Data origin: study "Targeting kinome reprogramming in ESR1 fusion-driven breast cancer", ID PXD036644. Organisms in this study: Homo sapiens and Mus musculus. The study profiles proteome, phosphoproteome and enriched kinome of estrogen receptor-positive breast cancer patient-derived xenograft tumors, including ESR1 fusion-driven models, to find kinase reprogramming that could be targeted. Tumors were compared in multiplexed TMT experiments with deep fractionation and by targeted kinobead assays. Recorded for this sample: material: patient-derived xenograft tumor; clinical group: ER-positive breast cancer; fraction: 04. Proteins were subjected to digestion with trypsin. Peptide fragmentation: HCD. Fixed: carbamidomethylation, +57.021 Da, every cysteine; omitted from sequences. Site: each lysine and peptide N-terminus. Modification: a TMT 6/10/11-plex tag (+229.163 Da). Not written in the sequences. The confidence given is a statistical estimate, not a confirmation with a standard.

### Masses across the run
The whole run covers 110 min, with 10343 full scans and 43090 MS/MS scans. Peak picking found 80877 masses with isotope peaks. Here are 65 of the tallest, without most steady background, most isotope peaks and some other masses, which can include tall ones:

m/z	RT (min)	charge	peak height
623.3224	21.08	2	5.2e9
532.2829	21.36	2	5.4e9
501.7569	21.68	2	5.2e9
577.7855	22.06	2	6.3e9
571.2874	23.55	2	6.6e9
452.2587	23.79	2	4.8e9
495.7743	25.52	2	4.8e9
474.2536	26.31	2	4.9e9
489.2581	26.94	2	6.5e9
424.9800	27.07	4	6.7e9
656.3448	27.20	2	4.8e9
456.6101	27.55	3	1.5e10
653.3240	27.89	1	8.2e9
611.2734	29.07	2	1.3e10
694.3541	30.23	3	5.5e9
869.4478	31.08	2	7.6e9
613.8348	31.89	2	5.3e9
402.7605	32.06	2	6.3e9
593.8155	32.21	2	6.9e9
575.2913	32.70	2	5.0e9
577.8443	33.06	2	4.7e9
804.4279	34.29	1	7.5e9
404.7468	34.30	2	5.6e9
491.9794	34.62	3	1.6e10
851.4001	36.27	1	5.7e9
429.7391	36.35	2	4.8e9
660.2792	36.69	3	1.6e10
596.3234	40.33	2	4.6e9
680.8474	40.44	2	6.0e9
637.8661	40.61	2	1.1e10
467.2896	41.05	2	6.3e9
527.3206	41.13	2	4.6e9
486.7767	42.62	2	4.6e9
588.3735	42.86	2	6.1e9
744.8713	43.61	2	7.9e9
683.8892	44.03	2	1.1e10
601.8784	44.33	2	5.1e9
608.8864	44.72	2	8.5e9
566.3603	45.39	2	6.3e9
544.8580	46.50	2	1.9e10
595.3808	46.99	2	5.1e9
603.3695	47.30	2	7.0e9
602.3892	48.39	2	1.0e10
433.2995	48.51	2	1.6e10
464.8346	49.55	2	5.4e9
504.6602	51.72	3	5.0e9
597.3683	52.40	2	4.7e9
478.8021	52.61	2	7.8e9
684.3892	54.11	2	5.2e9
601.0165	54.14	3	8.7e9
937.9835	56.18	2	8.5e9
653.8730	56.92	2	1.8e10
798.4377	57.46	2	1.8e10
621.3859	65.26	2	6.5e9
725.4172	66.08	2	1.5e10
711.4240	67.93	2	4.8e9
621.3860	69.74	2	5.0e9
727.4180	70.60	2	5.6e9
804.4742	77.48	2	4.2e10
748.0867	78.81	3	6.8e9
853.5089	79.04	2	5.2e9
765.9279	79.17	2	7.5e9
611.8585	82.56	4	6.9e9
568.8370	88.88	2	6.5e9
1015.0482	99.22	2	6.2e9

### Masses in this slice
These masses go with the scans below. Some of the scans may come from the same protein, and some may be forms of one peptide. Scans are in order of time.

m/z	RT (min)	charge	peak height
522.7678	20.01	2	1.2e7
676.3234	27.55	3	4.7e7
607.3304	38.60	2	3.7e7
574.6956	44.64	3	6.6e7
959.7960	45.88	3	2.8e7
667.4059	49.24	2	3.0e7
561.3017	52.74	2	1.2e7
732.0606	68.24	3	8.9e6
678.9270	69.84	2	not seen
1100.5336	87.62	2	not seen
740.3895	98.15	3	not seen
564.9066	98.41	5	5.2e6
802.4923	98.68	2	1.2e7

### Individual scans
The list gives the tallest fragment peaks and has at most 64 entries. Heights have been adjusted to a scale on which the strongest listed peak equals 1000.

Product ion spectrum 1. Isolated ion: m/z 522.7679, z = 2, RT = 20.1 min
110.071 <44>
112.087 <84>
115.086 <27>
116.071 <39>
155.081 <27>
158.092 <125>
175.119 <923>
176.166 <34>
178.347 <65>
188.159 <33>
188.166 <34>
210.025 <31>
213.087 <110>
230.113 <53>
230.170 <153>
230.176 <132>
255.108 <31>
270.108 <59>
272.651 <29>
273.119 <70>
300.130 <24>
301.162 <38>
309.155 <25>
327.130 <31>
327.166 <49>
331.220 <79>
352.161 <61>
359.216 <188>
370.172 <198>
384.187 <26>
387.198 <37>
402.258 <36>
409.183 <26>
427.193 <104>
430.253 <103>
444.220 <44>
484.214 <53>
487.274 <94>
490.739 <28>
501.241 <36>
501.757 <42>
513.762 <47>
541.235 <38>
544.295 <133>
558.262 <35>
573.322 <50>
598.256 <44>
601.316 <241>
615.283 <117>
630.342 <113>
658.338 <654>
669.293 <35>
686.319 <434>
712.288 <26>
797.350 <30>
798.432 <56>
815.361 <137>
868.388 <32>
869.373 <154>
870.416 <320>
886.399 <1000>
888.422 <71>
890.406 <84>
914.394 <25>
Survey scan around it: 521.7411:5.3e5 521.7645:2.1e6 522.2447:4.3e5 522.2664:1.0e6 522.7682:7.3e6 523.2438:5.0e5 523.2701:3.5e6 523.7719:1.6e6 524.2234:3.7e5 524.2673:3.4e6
Fragment assignments: 175.119 (y1 +R), 387.198 (y3 +PD), 444.220 (y4 +G), 501.241 (y5 +G), 558.262 (y6 +G), 615.283 (y7 +G), 686.319 (y8 +A), 359.216 (b1 +E), 430.253 (b2 +A), 487.274 (b3 +G), 544.295 (b4 +G), 601.316 (b5 +G), 658.338 (b6 +G), 870.416 (b8 +PD), 158.092 (y1-NH3), 273.119 (y2-NH3), 370.172 (y3-NH3), 427.193 (y4-NH3), 484.214 (y5-NH3), 541.235 (y6-NH3), 598.256 (y7-NH3), 669.293 (y8-NH3), 331.220 (a1), 402.258 (a2), 573.322 (a5), 630.342 (a6), 513.762 (p-H2O++), 155.081 (int(GP)), 213.087 (int(PD)), 270.108 (int(GPD)), 327.130 (int(GGPD)), 112.087 (R-NH3 immonium), 230.170 (intact tag)
Rank 1: EAGGGGPDR
Reliability: near certain, 99%

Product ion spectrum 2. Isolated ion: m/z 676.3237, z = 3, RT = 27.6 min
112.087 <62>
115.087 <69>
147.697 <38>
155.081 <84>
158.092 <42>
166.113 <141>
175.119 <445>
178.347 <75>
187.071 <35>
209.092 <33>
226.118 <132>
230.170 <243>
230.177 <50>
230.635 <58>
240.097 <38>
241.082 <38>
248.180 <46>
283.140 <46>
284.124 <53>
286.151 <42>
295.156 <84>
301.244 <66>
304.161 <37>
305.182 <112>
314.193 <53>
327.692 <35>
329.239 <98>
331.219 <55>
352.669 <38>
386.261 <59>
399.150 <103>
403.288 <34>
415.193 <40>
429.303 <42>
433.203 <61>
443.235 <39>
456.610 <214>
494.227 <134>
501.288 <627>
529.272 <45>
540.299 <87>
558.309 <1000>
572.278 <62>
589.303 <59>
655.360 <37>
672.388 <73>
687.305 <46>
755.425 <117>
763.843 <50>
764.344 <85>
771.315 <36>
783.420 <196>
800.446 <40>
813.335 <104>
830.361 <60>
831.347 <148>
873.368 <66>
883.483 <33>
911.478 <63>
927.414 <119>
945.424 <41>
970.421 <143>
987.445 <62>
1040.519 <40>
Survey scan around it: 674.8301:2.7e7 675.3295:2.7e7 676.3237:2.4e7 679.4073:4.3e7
Fragment assignments: 175.119 (y1 +R), 331.219 (y2 +R), 166.113 (y2++), 230.635 (y3++ +E), 589.303 (y4 +E), 295.156 (y4++), 352.669 (y5++ +D), 987.445 (y8 +PGE), 494.227 (y8++), 763.843 (y13++), 329.239 (b1 +V), 386.261 (b2 +G), 501.288 (b3 +D), 558.309 (b4 +G), 655.360 (b5 +P), 783.420 (b6 +Q), 911.478 (b7 +Q), 1040.519 (b8 +E), 158.092 (y1-NH3), 314.193 (y2-NH3), 443.235 (y3-NH3), 572.278 (y4-NH3), 286.151 (y4-H2O++), 687.305 (y5-NH3), 873.368 (y7-NH3), 970.421 (y8-NH3), 540.299 (b4-H2O), 301.244 (a1), 755.425 (a6), 883.483 (a7), 155.081 (int(GP)), 187.071 (int(GE)), 226.118 (int(PQ)), 283.140 (int(GPQ)), 284.124 (int(EPG)), 399.150 (int(PGED)), 415.193 (int(EER)), 112.087 (R-NH3 immonium), 230.170 (intact tag), 764.344 (y13++ M+1)
Rank 1: VGDGPQQEPGEDEERR
Reliability: near certain, 99%

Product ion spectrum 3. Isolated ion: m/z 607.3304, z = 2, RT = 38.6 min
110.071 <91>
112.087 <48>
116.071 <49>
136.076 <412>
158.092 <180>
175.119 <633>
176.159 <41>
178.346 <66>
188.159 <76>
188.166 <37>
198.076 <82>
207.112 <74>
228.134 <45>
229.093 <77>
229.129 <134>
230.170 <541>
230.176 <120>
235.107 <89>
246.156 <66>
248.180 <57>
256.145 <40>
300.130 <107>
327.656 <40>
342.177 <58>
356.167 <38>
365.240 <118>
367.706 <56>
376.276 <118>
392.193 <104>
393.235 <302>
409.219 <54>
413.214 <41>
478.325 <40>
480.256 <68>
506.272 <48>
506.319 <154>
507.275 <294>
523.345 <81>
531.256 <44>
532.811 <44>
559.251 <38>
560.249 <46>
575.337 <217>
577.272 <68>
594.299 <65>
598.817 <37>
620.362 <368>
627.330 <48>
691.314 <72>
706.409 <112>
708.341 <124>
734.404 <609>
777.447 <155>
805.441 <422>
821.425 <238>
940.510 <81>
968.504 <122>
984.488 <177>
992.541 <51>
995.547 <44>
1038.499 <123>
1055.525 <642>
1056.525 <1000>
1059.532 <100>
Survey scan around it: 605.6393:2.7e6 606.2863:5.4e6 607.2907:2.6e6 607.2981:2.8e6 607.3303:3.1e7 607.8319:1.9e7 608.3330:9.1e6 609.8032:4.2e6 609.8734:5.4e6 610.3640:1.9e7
Fragment assignments: 175.119 (y1 +R), 246.156 (y2 +A), 409.219 (y3 +Y), 480.256 (y4 +A), 594.299 (y5 +N), 708.341 (y6 +N), 821.425 (y7 +L), 393.235 (b1 +Y), 506.319 (b2 +L), 620.362 (b3 +N), 734.404 (b4 +N), 805.441 (b5 +A), 968.504 (b6 +Y), 158.092 (y1-NH3), 229.129 (y2-NH3), 392.193 (y3-NH3), 577.272 (y5-NH3), 691.314 (y6-NH3), 365.240 (a1), 478.325 (a2), 706.409 (a4), 777.447 (a5), 940.510 (a6), 598.817 (p-NH3++), 207.112 (int(AY-CO)), 228.134 (int(LN)), 229.093 (int(NN)), 235.107 (int(AY)), 300.130 (int(NNA)), 342.177 (int(LNN)), 413.214 (int(LNNA)), 112.087 (R-NH3 immonium), 136.076 (Y immonium), 230.170 (intact tag)
Rank 1: YLNNAYAR
Reliability: near certain, 99%

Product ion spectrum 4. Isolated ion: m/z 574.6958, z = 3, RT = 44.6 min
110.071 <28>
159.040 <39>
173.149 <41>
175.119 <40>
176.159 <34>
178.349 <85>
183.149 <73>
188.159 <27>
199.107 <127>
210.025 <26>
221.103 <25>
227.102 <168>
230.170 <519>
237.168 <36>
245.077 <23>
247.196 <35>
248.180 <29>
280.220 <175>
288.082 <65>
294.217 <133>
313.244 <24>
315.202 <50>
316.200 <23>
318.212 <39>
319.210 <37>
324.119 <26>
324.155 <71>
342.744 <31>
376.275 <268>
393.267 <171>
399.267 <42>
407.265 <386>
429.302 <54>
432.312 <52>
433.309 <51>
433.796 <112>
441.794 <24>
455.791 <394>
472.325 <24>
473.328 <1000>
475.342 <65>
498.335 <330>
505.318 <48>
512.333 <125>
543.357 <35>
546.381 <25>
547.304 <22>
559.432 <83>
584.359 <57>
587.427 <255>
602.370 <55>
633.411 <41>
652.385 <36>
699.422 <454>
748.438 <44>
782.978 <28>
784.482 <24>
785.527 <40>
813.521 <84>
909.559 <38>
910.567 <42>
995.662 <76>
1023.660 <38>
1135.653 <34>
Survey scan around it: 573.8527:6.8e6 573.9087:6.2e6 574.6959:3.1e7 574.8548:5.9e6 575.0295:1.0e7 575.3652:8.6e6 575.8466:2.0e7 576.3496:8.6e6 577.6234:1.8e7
Fragment assignments: 376.275 (y1 +K), 473.328 (y2 +P), 237.168 (y2++), 602.370 (y3 +E), 699.422 (y4 +P), 909.559 (y6 +PI), 1135.653 (y8 +PE), 587.427 (b1 +K), 294.217 (b1++), 342.744 (b2++ +P), 813.521 (b3 +E), 407.265 (b3++), 910.567 (b4 +P), 455.791 (b4++), 1023.660 (b5 +I), 512.333 (b5++), 584.359 (y3-H2O), 559.432 (a1), 785.527 (a3), 995.662 (a5), 199.107 (int(PE-CO)), 227.102 (int(PE)), 324.155 (int(PEP)), 230.170 (intact tag)
Rank 1: KPEPIPEPK
Reliability: near certain, 99%

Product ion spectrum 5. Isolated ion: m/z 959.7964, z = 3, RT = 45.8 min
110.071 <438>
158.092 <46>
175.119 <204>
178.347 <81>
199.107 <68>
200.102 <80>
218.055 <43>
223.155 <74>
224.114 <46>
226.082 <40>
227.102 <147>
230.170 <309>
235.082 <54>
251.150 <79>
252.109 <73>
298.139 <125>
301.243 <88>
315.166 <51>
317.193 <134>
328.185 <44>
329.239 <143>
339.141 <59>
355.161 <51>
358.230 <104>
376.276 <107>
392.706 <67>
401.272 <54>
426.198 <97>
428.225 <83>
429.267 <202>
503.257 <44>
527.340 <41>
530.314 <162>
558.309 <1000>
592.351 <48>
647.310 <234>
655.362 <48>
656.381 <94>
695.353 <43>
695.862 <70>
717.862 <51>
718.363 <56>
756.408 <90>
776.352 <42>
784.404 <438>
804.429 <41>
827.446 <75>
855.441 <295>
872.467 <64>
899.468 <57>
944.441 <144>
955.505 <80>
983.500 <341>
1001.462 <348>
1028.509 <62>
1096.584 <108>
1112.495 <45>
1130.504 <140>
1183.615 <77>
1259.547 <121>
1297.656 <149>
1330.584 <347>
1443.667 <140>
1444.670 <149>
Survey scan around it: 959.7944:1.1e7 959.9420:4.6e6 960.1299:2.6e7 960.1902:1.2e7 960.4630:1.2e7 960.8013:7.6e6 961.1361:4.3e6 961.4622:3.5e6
Fragment assignments: 175.119 (y1 +R), 317.193 (y3 +AA), 503.257 (y5 +GE), 647.310 (y7 +GS), 776.352 (y8 +E), 944.441 (y10 +PA), 1001.462 (y11 +G), 1130.504 (y12 +E), 1259.547 (y13 +E), 1330.584 (y14 +A), 1443.667 (y15 +L), 358.230 (b2 +GA), 429.267 (b3 +A), 558.309 (b4 +E), 655.362 (b5 +P), 784.404 (b6 +E), 855.441 (b7 +A), 983.500 (b8 +Q), 1096.584 (b9 +L), 1183.615 (b10 +S), 1297.656 (b11 +N), 717.862 (b12++ +H), 158.092 (y1-NH3), 428.225 (y4-H2O), 1112.495 (y12-H2O), 401.272 (a3), 530.314 (a4), 756.408 (a6), 827.446 (a7), 955.505 (a8), 199.107 (int(EP-CO)), 200.102 (int(AQ)), 223.155 (int(HL-CO)), 224.114 (int(NH-CO)), 227.102 (int(EP)), 251.150 (int(HL)), 252.109 (int(NH)), 298.139 (int(AEP)), 315.166 (int(LSN)), 339.141 (int(SNH)), 355.161 (int(EGPA)), 426.198 (int(PEAQ)), 110.071 (H immonium), 230.170 (intact tag), 718.363 (b12++ M+1), 1444.670 (y15 M+1)
Rank 1: GAAEPEAQLSNHLAEEGPAEGSGEAAR
Reliability: near certain, 99%

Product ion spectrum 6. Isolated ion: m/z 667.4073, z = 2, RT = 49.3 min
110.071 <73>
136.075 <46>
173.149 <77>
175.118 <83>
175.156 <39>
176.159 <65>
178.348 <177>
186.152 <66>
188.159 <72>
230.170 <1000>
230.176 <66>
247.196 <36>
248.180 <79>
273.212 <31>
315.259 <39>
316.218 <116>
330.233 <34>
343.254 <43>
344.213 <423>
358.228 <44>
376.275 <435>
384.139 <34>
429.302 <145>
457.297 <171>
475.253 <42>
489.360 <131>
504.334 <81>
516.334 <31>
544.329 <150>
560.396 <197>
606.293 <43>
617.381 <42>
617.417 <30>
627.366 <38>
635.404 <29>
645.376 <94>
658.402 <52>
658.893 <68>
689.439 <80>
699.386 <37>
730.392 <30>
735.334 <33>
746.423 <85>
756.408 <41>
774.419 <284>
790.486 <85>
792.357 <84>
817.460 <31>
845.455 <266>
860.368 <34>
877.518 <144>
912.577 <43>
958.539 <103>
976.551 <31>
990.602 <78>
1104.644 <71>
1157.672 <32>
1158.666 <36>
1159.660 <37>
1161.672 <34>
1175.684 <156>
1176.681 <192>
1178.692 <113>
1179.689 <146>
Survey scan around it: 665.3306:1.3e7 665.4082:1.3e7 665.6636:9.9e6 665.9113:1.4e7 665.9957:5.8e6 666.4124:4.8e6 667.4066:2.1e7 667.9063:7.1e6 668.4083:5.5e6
Fragment assignments: 376.275 (y1 +K), 489.360 (y2 +L), 560.396 (y3 +A), 689.439 (y4 +E), 790.486 (y5 +T), 877.518 (y6 +S), 990.602 (y7 +L), 344.213 (b1 +N), 457.297 (b2 +L), 544.329 (b3 +S), 645.376 (b4 +T), 774.419 (b5 +E), 845.455 (b6 +A), 958.539 (b7 +L), 627.366 (b4-H2O), 756.408 (b5-H2O), 316.218 (a1), 429.302 (a2), 516.334 (a3), 617.381 (a4), 746.423 (a5), 817.460 (a6), 658.402 (p-H2O++), 658.893 (p-NH3++), 230.170 (intact tag)
Rank 1: NLSTEALK
Reliability: near certain, 99%

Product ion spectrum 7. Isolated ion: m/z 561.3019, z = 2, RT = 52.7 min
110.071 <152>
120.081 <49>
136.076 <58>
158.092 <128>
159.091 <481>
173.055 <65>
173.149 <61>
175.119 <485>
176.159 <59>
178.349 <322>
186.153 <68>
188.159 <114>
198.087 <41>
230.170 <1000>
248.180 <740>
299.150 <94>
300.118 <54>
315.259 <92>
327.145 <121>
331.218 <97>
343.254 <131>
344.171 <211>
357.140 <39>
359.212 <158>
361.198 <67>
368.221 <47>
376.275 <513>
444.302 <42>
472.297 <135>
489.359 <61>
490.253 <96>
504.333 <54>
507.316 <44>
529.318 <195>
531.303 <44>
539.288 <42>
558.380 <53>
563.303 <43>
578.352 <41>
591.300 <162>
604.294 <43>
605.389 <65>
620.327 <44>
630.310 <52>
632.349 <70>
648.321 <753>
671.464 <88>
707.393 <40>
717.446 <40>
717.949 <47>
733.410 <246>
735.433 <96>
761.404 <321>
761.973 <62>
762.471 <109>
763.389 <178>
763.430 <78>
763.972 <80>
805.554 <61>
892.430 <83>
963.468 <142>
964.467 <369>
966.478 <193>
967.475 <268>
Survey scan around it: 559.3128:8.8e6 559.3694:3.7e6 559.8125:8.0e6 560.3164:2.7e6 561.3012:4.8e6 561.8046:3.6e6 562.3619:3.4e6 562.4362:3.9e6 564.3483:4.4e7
Fragment assignments: 175.119 (y1 +R), 361.198 (y2 +W), 531.303 (y4 +GI), 632.349 (y5 +T), 763.389 (y6 +M), 359.212 (b1 +E), 490.253 (b2 +M), 591.300 (b3 +T), 648.321 (b4 +G), 761.404 (b5 +I), 158.092 (y1-NH3), 344.171 (y2-NH3), 630.310 (b4-H2O), 331.218 (a1), 563.303 (a3), 620.327 (a4), 733.410 (a5), 159.091 (W immonium), 230.170 (intact tag)
Rank 1: EMTGIWR
Reliability: very likely, 90%
Alternative assignments: EMTGLWR, long shot, 5%

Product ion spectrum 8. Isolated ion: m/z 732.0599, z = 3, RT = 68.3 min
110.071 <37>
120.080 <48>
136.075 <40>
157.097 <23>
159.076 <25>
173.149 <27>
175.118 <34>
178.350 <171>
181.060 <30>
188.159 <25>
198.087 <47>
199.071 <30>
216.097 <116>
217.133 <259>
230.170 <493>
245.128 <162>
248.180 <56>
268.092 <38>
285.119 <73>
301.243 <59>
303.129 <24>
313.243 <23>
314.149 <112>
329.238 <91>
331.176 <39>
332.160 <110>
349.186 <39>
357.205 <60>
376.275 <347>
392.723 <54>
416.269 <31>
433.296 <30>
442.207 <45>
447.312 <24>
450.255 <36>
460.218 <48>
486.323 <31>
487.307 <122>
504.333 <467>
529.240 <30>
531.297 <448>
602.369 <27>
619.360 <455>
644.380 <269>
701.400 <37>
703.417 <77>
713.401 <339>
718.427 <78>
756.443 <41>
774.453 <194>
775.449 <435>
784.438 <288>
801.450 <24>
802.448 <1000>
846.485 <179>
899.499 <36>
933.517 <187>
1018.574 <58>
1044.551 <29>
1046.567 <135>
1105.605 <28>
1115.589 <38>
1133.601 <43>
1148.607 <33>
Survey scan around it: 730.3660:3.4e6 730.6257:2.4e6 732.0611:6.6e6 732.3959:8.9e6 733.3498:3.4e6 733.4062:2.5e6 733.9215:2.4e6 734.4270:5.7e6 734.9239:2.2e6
Fragment assignments: 376.275 (y1 +K), 504.333 (y2 +Q), 619.360 (y3 +D), 718.427 (y4 +V), 775.449 (y5 +G), 846.485 (y6 +A), 933.517 (y7 +S), 1148.607 (y9 +SQ), 329.238 (b1 +V), 416.269 (b2 +S), 531.297 (b3 +D), 644.380 (b4 +L), 802.448 (b6 +SA), 899.499 (b7 +P), 1046.567 (b8 +F), 1133.601 (b9 +S), 486.323 (y2-H2O), 487.307 (y2-NH3), 701.400 (y4-NH3), 1044.551 (y8-NH3), 713.401 (b5-H2O), 784.438 (b6-H2O), 1115.589 (b9-H2O), 301.243 (a1), 774.453 (a6), 1018.574 (a8), 1105.605 (a9), 157.097 (int(GV)), 159.076 (int(SA)), 198.087 (int(SQ-H2O)), 216.097 (int(SQ)), 217.133 (int(PF-CO)), 245.128 (int(PF)), 285.119 (int(SQS-H2O)), 303.129 (int(SQS)), 314.149 (int(PFS-H2O)), 332.160 (int(PFS)), 460.218 (int(PFSQ)), 120.080 (F immonium), 230.170 (intact tag)
Rank 1: VSDLSAPFSQSAGVDQK
Reliability: near certain, 99%

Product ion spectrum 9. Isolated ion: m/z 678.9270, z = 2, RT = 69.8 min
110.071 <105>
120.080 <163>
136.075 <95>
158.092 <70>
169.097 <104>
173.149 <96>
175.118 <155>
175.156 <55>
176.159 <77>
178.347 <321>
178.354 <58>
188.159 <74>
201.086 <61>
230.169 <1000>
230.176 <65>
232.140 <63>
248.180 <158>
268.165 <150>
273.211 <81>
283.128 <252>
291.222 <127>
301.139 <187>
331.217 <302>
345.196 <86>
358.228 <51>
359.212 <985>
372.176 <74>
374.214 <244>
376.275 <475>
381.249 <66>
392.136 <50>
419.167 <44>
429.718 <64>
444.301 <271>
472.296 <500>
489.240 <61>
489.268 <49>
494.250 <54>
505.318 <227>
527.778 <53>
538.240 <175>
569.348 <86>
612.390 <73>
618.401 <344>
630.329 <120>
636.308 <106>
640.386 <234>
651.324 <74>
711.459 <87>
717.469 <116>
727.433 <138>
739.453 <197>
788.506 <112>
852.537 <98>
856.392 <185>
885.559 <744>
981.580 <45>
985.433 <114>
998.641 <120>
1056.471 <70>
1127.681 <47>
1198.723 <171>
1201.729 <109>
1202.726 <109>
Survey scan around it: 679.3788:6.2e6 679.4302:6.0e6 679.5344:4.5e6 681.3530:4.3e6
Fragment assignments: 376.275 (y1 +K), 505.318 (y2 +E), 618.401 (y3 +L), 717.469 (y4 +V), 788.506 (y5 +A), 885.559 (y6 +P), 998.641 (y7 +L), 359.212 (b1 +E), 472.296 (b2 +L), 569.348 (b3 +P), 640.386 (b4 +A), 739.453 (b5 +V), 852.537 (b6 +L), 981.580 (b7 +E), 331.217 (a1), 444.301 (a2), 612.390 (a4), 711.459 (a5), 169.097 (int(PA)), 268.165 (int(PAV)), 381.249 (int(LPAV)), 230.169 (intact tag)
Rank 1: ELPAVLEK
Reliability: near certain, 99%

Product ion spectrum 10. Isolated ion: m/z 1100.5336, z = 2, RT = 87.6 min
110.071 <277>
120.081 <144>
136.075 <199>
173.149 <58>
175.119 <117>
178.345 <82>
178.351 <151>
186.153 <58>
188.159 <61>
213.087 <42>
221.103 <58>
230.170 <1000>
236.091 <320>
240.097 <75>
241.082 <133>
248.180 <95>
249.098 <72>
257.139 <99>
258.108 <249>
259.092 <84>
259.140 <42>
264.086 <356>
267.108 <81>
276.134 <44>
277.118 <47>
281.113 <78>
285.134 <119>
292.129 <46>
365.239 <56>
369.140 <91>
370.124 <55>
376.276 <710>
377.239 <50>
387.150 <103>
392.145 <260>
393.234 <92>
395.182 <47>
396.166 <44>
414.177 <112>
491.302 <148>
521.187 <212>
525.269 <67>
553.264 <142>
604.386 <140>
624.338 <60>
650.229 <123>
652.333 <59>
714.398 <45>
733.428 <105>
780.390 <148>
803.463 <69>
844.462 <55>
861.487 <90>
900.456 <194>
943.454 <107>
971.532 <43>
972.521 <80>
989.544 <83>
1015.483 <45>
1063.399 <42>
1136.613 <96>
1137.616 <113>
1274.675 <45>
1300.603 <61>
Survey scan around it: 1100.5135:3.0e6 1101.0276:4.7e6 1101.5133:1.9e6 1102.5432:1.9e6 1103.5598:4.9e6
Fragment assignments: 175.119 (y1 +R), 900.456 (y8), 1015.483 (y9 +D), 393.234 (b1 +Y), 553.264 (b2 +C), 652.333 (b3 +V), 780.390 (b4 +Q), 943.454 (b5 +Y), 1300.603 (b8 +LED), 259.140 (y2-NH3), 365.239 (a1), 525.269 (a2), 624.338 (a3), 120.081 (F immonium), 136.075 (Y immonium), 230.170 (intact tag)
Rank 1: YCVQYLEDVGSFAYTR
Reliability: near certain, 99%

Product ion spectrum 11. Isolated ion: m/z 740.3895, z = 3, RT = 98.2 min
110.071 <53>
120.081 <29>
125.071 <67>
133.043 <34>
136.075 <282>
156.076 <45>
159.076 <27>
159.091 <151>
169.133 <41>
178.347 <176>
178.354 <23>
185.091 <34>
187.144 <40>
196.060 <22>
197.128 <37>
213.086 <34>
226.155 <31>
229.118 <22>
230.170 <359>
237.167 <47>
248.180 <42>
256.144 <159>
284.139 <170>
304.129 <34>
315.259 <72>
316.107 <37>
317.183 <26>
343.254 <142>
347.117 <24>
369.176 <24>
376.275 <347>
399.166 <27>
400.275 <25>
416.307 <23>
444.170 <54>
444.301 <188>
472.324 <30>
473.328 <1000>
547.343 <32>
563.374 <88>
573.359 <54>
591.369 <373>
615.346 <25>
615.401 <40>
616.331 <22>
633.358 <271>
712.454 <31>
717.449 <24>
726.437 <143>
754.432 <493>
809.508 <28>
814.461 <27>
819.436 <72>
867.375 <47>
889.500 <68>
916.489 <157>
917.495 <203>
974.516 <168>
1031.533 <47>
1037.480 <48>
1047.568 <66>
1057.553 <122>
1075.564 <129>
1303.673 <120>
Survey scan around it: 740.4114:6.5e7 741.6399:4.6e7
Fragment assignments: 376.275 (y1 +K), 473.328 (y2 +P), 237.167 (y2++), 633.358 (y3 +C), 317.183 (y3++), 819.436 (y4 +W), 916.489 (y5 +P), 343.254 (b1 +L), 444.301 (b2 +T), 591.369 (b3 +F), 754.432 (b4 +Y), 917.495 (b5 +Y), 974.516 (b6 +G), 1075.564 (b7 +T), 1303.673 (b9 +ID), 615.346 (y3-H2O), 616.331 (y3-NH3), 573.359 (b3-H2O), 1057.553 (b7-H2O), 315.259 (a1), 416.307 (a2), 563.374 (a3), 726.437 (a4), 889.500 (a5), 1047.568 (a7), 159.076 (int(GT)), 185.091 (int(DP-CO)), 213.086 (int(DP)), 229.118 (int(ID)), 256.144 (int(PW-CO)), 284.139 (int(PW)), 347.117 (int(WC)), 399.166 (int(DPW)), 444.170 (int(PWC)), 120.081 (F immonium), 133.043 (C(cam) immonium), 136.075 (Y immonium), 159.091 (W immonium), 230.170 (intact tag)
Rank 1: LTFYYGTIDPWCPK
Reliability: near certain, 99%

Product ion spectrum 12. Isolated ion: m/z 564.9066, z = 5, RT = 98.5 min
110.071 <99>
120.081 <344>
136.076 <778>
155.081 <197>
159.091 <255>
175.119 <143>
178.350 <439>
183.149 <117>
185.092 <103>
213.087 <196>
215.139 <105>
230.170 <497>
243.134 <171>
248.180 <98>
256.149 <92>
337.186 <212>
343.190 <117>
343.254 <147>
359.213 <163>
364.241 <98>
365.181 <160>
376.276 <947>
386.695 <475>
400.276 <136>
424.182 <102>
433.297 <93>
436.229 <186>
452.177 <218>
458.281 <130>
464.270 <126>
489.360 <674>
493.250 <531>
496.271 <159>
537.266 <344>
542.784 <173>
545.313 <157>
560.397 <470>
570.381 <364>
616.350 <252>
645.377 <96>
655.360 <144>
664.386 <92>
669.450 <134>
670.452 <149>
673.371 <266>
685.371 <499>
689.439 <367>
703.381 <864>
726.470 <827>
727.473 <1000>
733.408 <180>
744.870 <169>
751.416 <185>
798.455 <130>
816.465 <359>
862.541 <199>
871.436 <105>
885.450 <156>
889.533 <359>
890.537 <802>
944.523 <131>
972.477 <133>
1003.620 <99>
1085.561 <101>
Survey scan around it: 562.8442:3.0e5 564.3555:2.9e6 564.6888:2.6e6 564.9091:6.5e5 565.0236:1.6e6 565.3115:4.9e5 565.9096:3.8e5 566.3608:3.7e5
Fragment assignments: 175.119 (y1 +R), 972.477 (y7), 1085.561 (y8 +L), 359.213 (b1 +E), 496.271 (b2 +H), 386.695 (b4++ +FE), 436.229 (b5++ +V), 493.250 (b6++ +N), 542.784 (b7++ +V), 110.071 (H immonium), 120.081 (F immonium), 230.170 (intact tag)
Rank 1: EHFEVNVVPLTIQLTHQFFHR
Reliability: very likely, 90%

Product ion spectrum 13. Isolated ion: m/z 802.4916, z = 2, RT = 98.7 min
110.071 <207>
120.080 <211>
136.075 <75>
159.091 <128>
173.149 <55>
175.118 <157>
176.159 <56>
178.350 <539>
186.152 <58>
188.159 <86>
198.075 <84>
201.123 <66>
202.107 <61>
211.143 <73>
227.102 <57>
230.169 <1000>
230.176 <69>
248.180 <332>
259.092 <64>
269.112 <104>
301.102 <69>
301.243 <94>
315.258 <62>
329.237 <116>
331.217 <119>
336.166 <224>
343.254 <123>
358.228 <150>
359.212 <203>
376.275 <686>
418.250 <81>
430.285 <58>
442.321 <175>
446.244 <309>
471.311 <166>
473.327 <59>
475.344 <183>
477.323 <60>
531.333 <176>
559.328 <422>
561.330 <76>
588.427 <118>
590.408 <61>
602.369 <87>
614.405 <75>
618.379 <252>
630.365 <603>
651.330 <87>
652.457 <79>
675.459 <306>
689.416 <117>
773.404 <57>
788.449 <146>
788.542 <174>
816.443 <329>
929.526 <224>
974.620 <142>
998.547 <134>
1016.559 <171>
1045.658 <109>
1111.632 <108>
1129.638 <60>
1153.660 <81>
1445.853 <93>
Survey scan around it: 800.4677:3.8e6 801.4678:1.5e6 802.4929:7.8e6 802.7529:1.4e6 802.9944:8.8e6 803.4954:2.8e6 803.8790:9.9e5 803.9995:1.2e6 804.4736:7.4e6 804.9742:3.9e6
Fragment assignments: 376.275 (y1 +K), 475.344 (y2 +V), 588.427 (y3 +L), 675.459 (y4 +S), 788.542 (y5 +L), 974.620 (y6 +W), 1045.658 (y7 +A), 359.212 (b1 +E), 446.244 (b2 +S), 559.328 (b3 +L), 630.365 (b4 +A), 816.443 (b5 +W), 929.526 (b6 +L), 1016.559 (b7 +S), 1129.638 (b8 +L), 998.547 (b7-H2O), 1111.632 (b8-H2O), 331.217 (a1), 418.250 (a2), 531.333 (a3), 602.369 (a4), 788.449 (a5), 201.123 (int(SL)), 159.091 (W immonium), 230.169 (intact tag)
Rank 1: ESLAWLSLVK
Reliability: near certain, 99%

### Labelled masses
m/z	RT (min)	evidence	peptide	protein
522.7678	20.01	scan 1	EAGGGGPDR	CLIC6
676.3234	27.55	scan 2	VGDGPQQEPGEDEERR	CLIC6
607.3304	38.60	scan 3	YLNNAYAR	CLIC6
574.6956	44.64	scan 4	KPEPIPEPK	SRRM1
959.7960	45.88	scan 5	GAAEPEAQLSNHLAEEGPAEGSGEAAR	CLIC6
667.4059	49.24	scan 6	NLSTEALK	BLTP2
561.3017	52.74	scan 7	EMTGIWR	CLIC6 (or a close relative)
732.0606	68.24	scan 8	VSDLSAPFSQSAGVDQK	BLTP2
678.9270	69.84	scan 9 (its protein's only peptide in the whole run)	ELPAVLEK	RXYLT1 (rests on one peptide)
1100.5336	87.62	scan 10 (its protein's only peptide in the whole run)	YCVQYLEDVGSFAYTR	Ggps1 (rests on one peptide)
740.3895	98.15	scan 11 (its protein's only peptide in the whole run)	LTFYYGTIDPWCPK	LDAH (rests on one peptide)
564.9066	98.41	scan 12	EHFEVNVVPLTIQLTHQFFHR	BLTP2
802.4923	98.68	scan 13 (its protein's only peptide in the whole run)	ESLAWLSLVK	Dera (rests on one peptide)

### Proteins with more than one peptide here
- Scans 1, 2, 3, 5 and 7: 5 peptides of Chloride intracellular channel protein 6 (CLIC6, Q96NY7, Homo sapiens). These scans cover residues 59-67, 359-374, 405-431 and 665-679 of its 704 residues. 1 of the peptides could also come from a close relative.
- Scans 6, 8 and 12: 3 peptides of Bridge-like lipid transfer protein family member 2 (BLTP2, Q14667, Homo sapiens). These scans cover residues 102-118, 1482-1489 and 2004-2024 of its 2235 residues.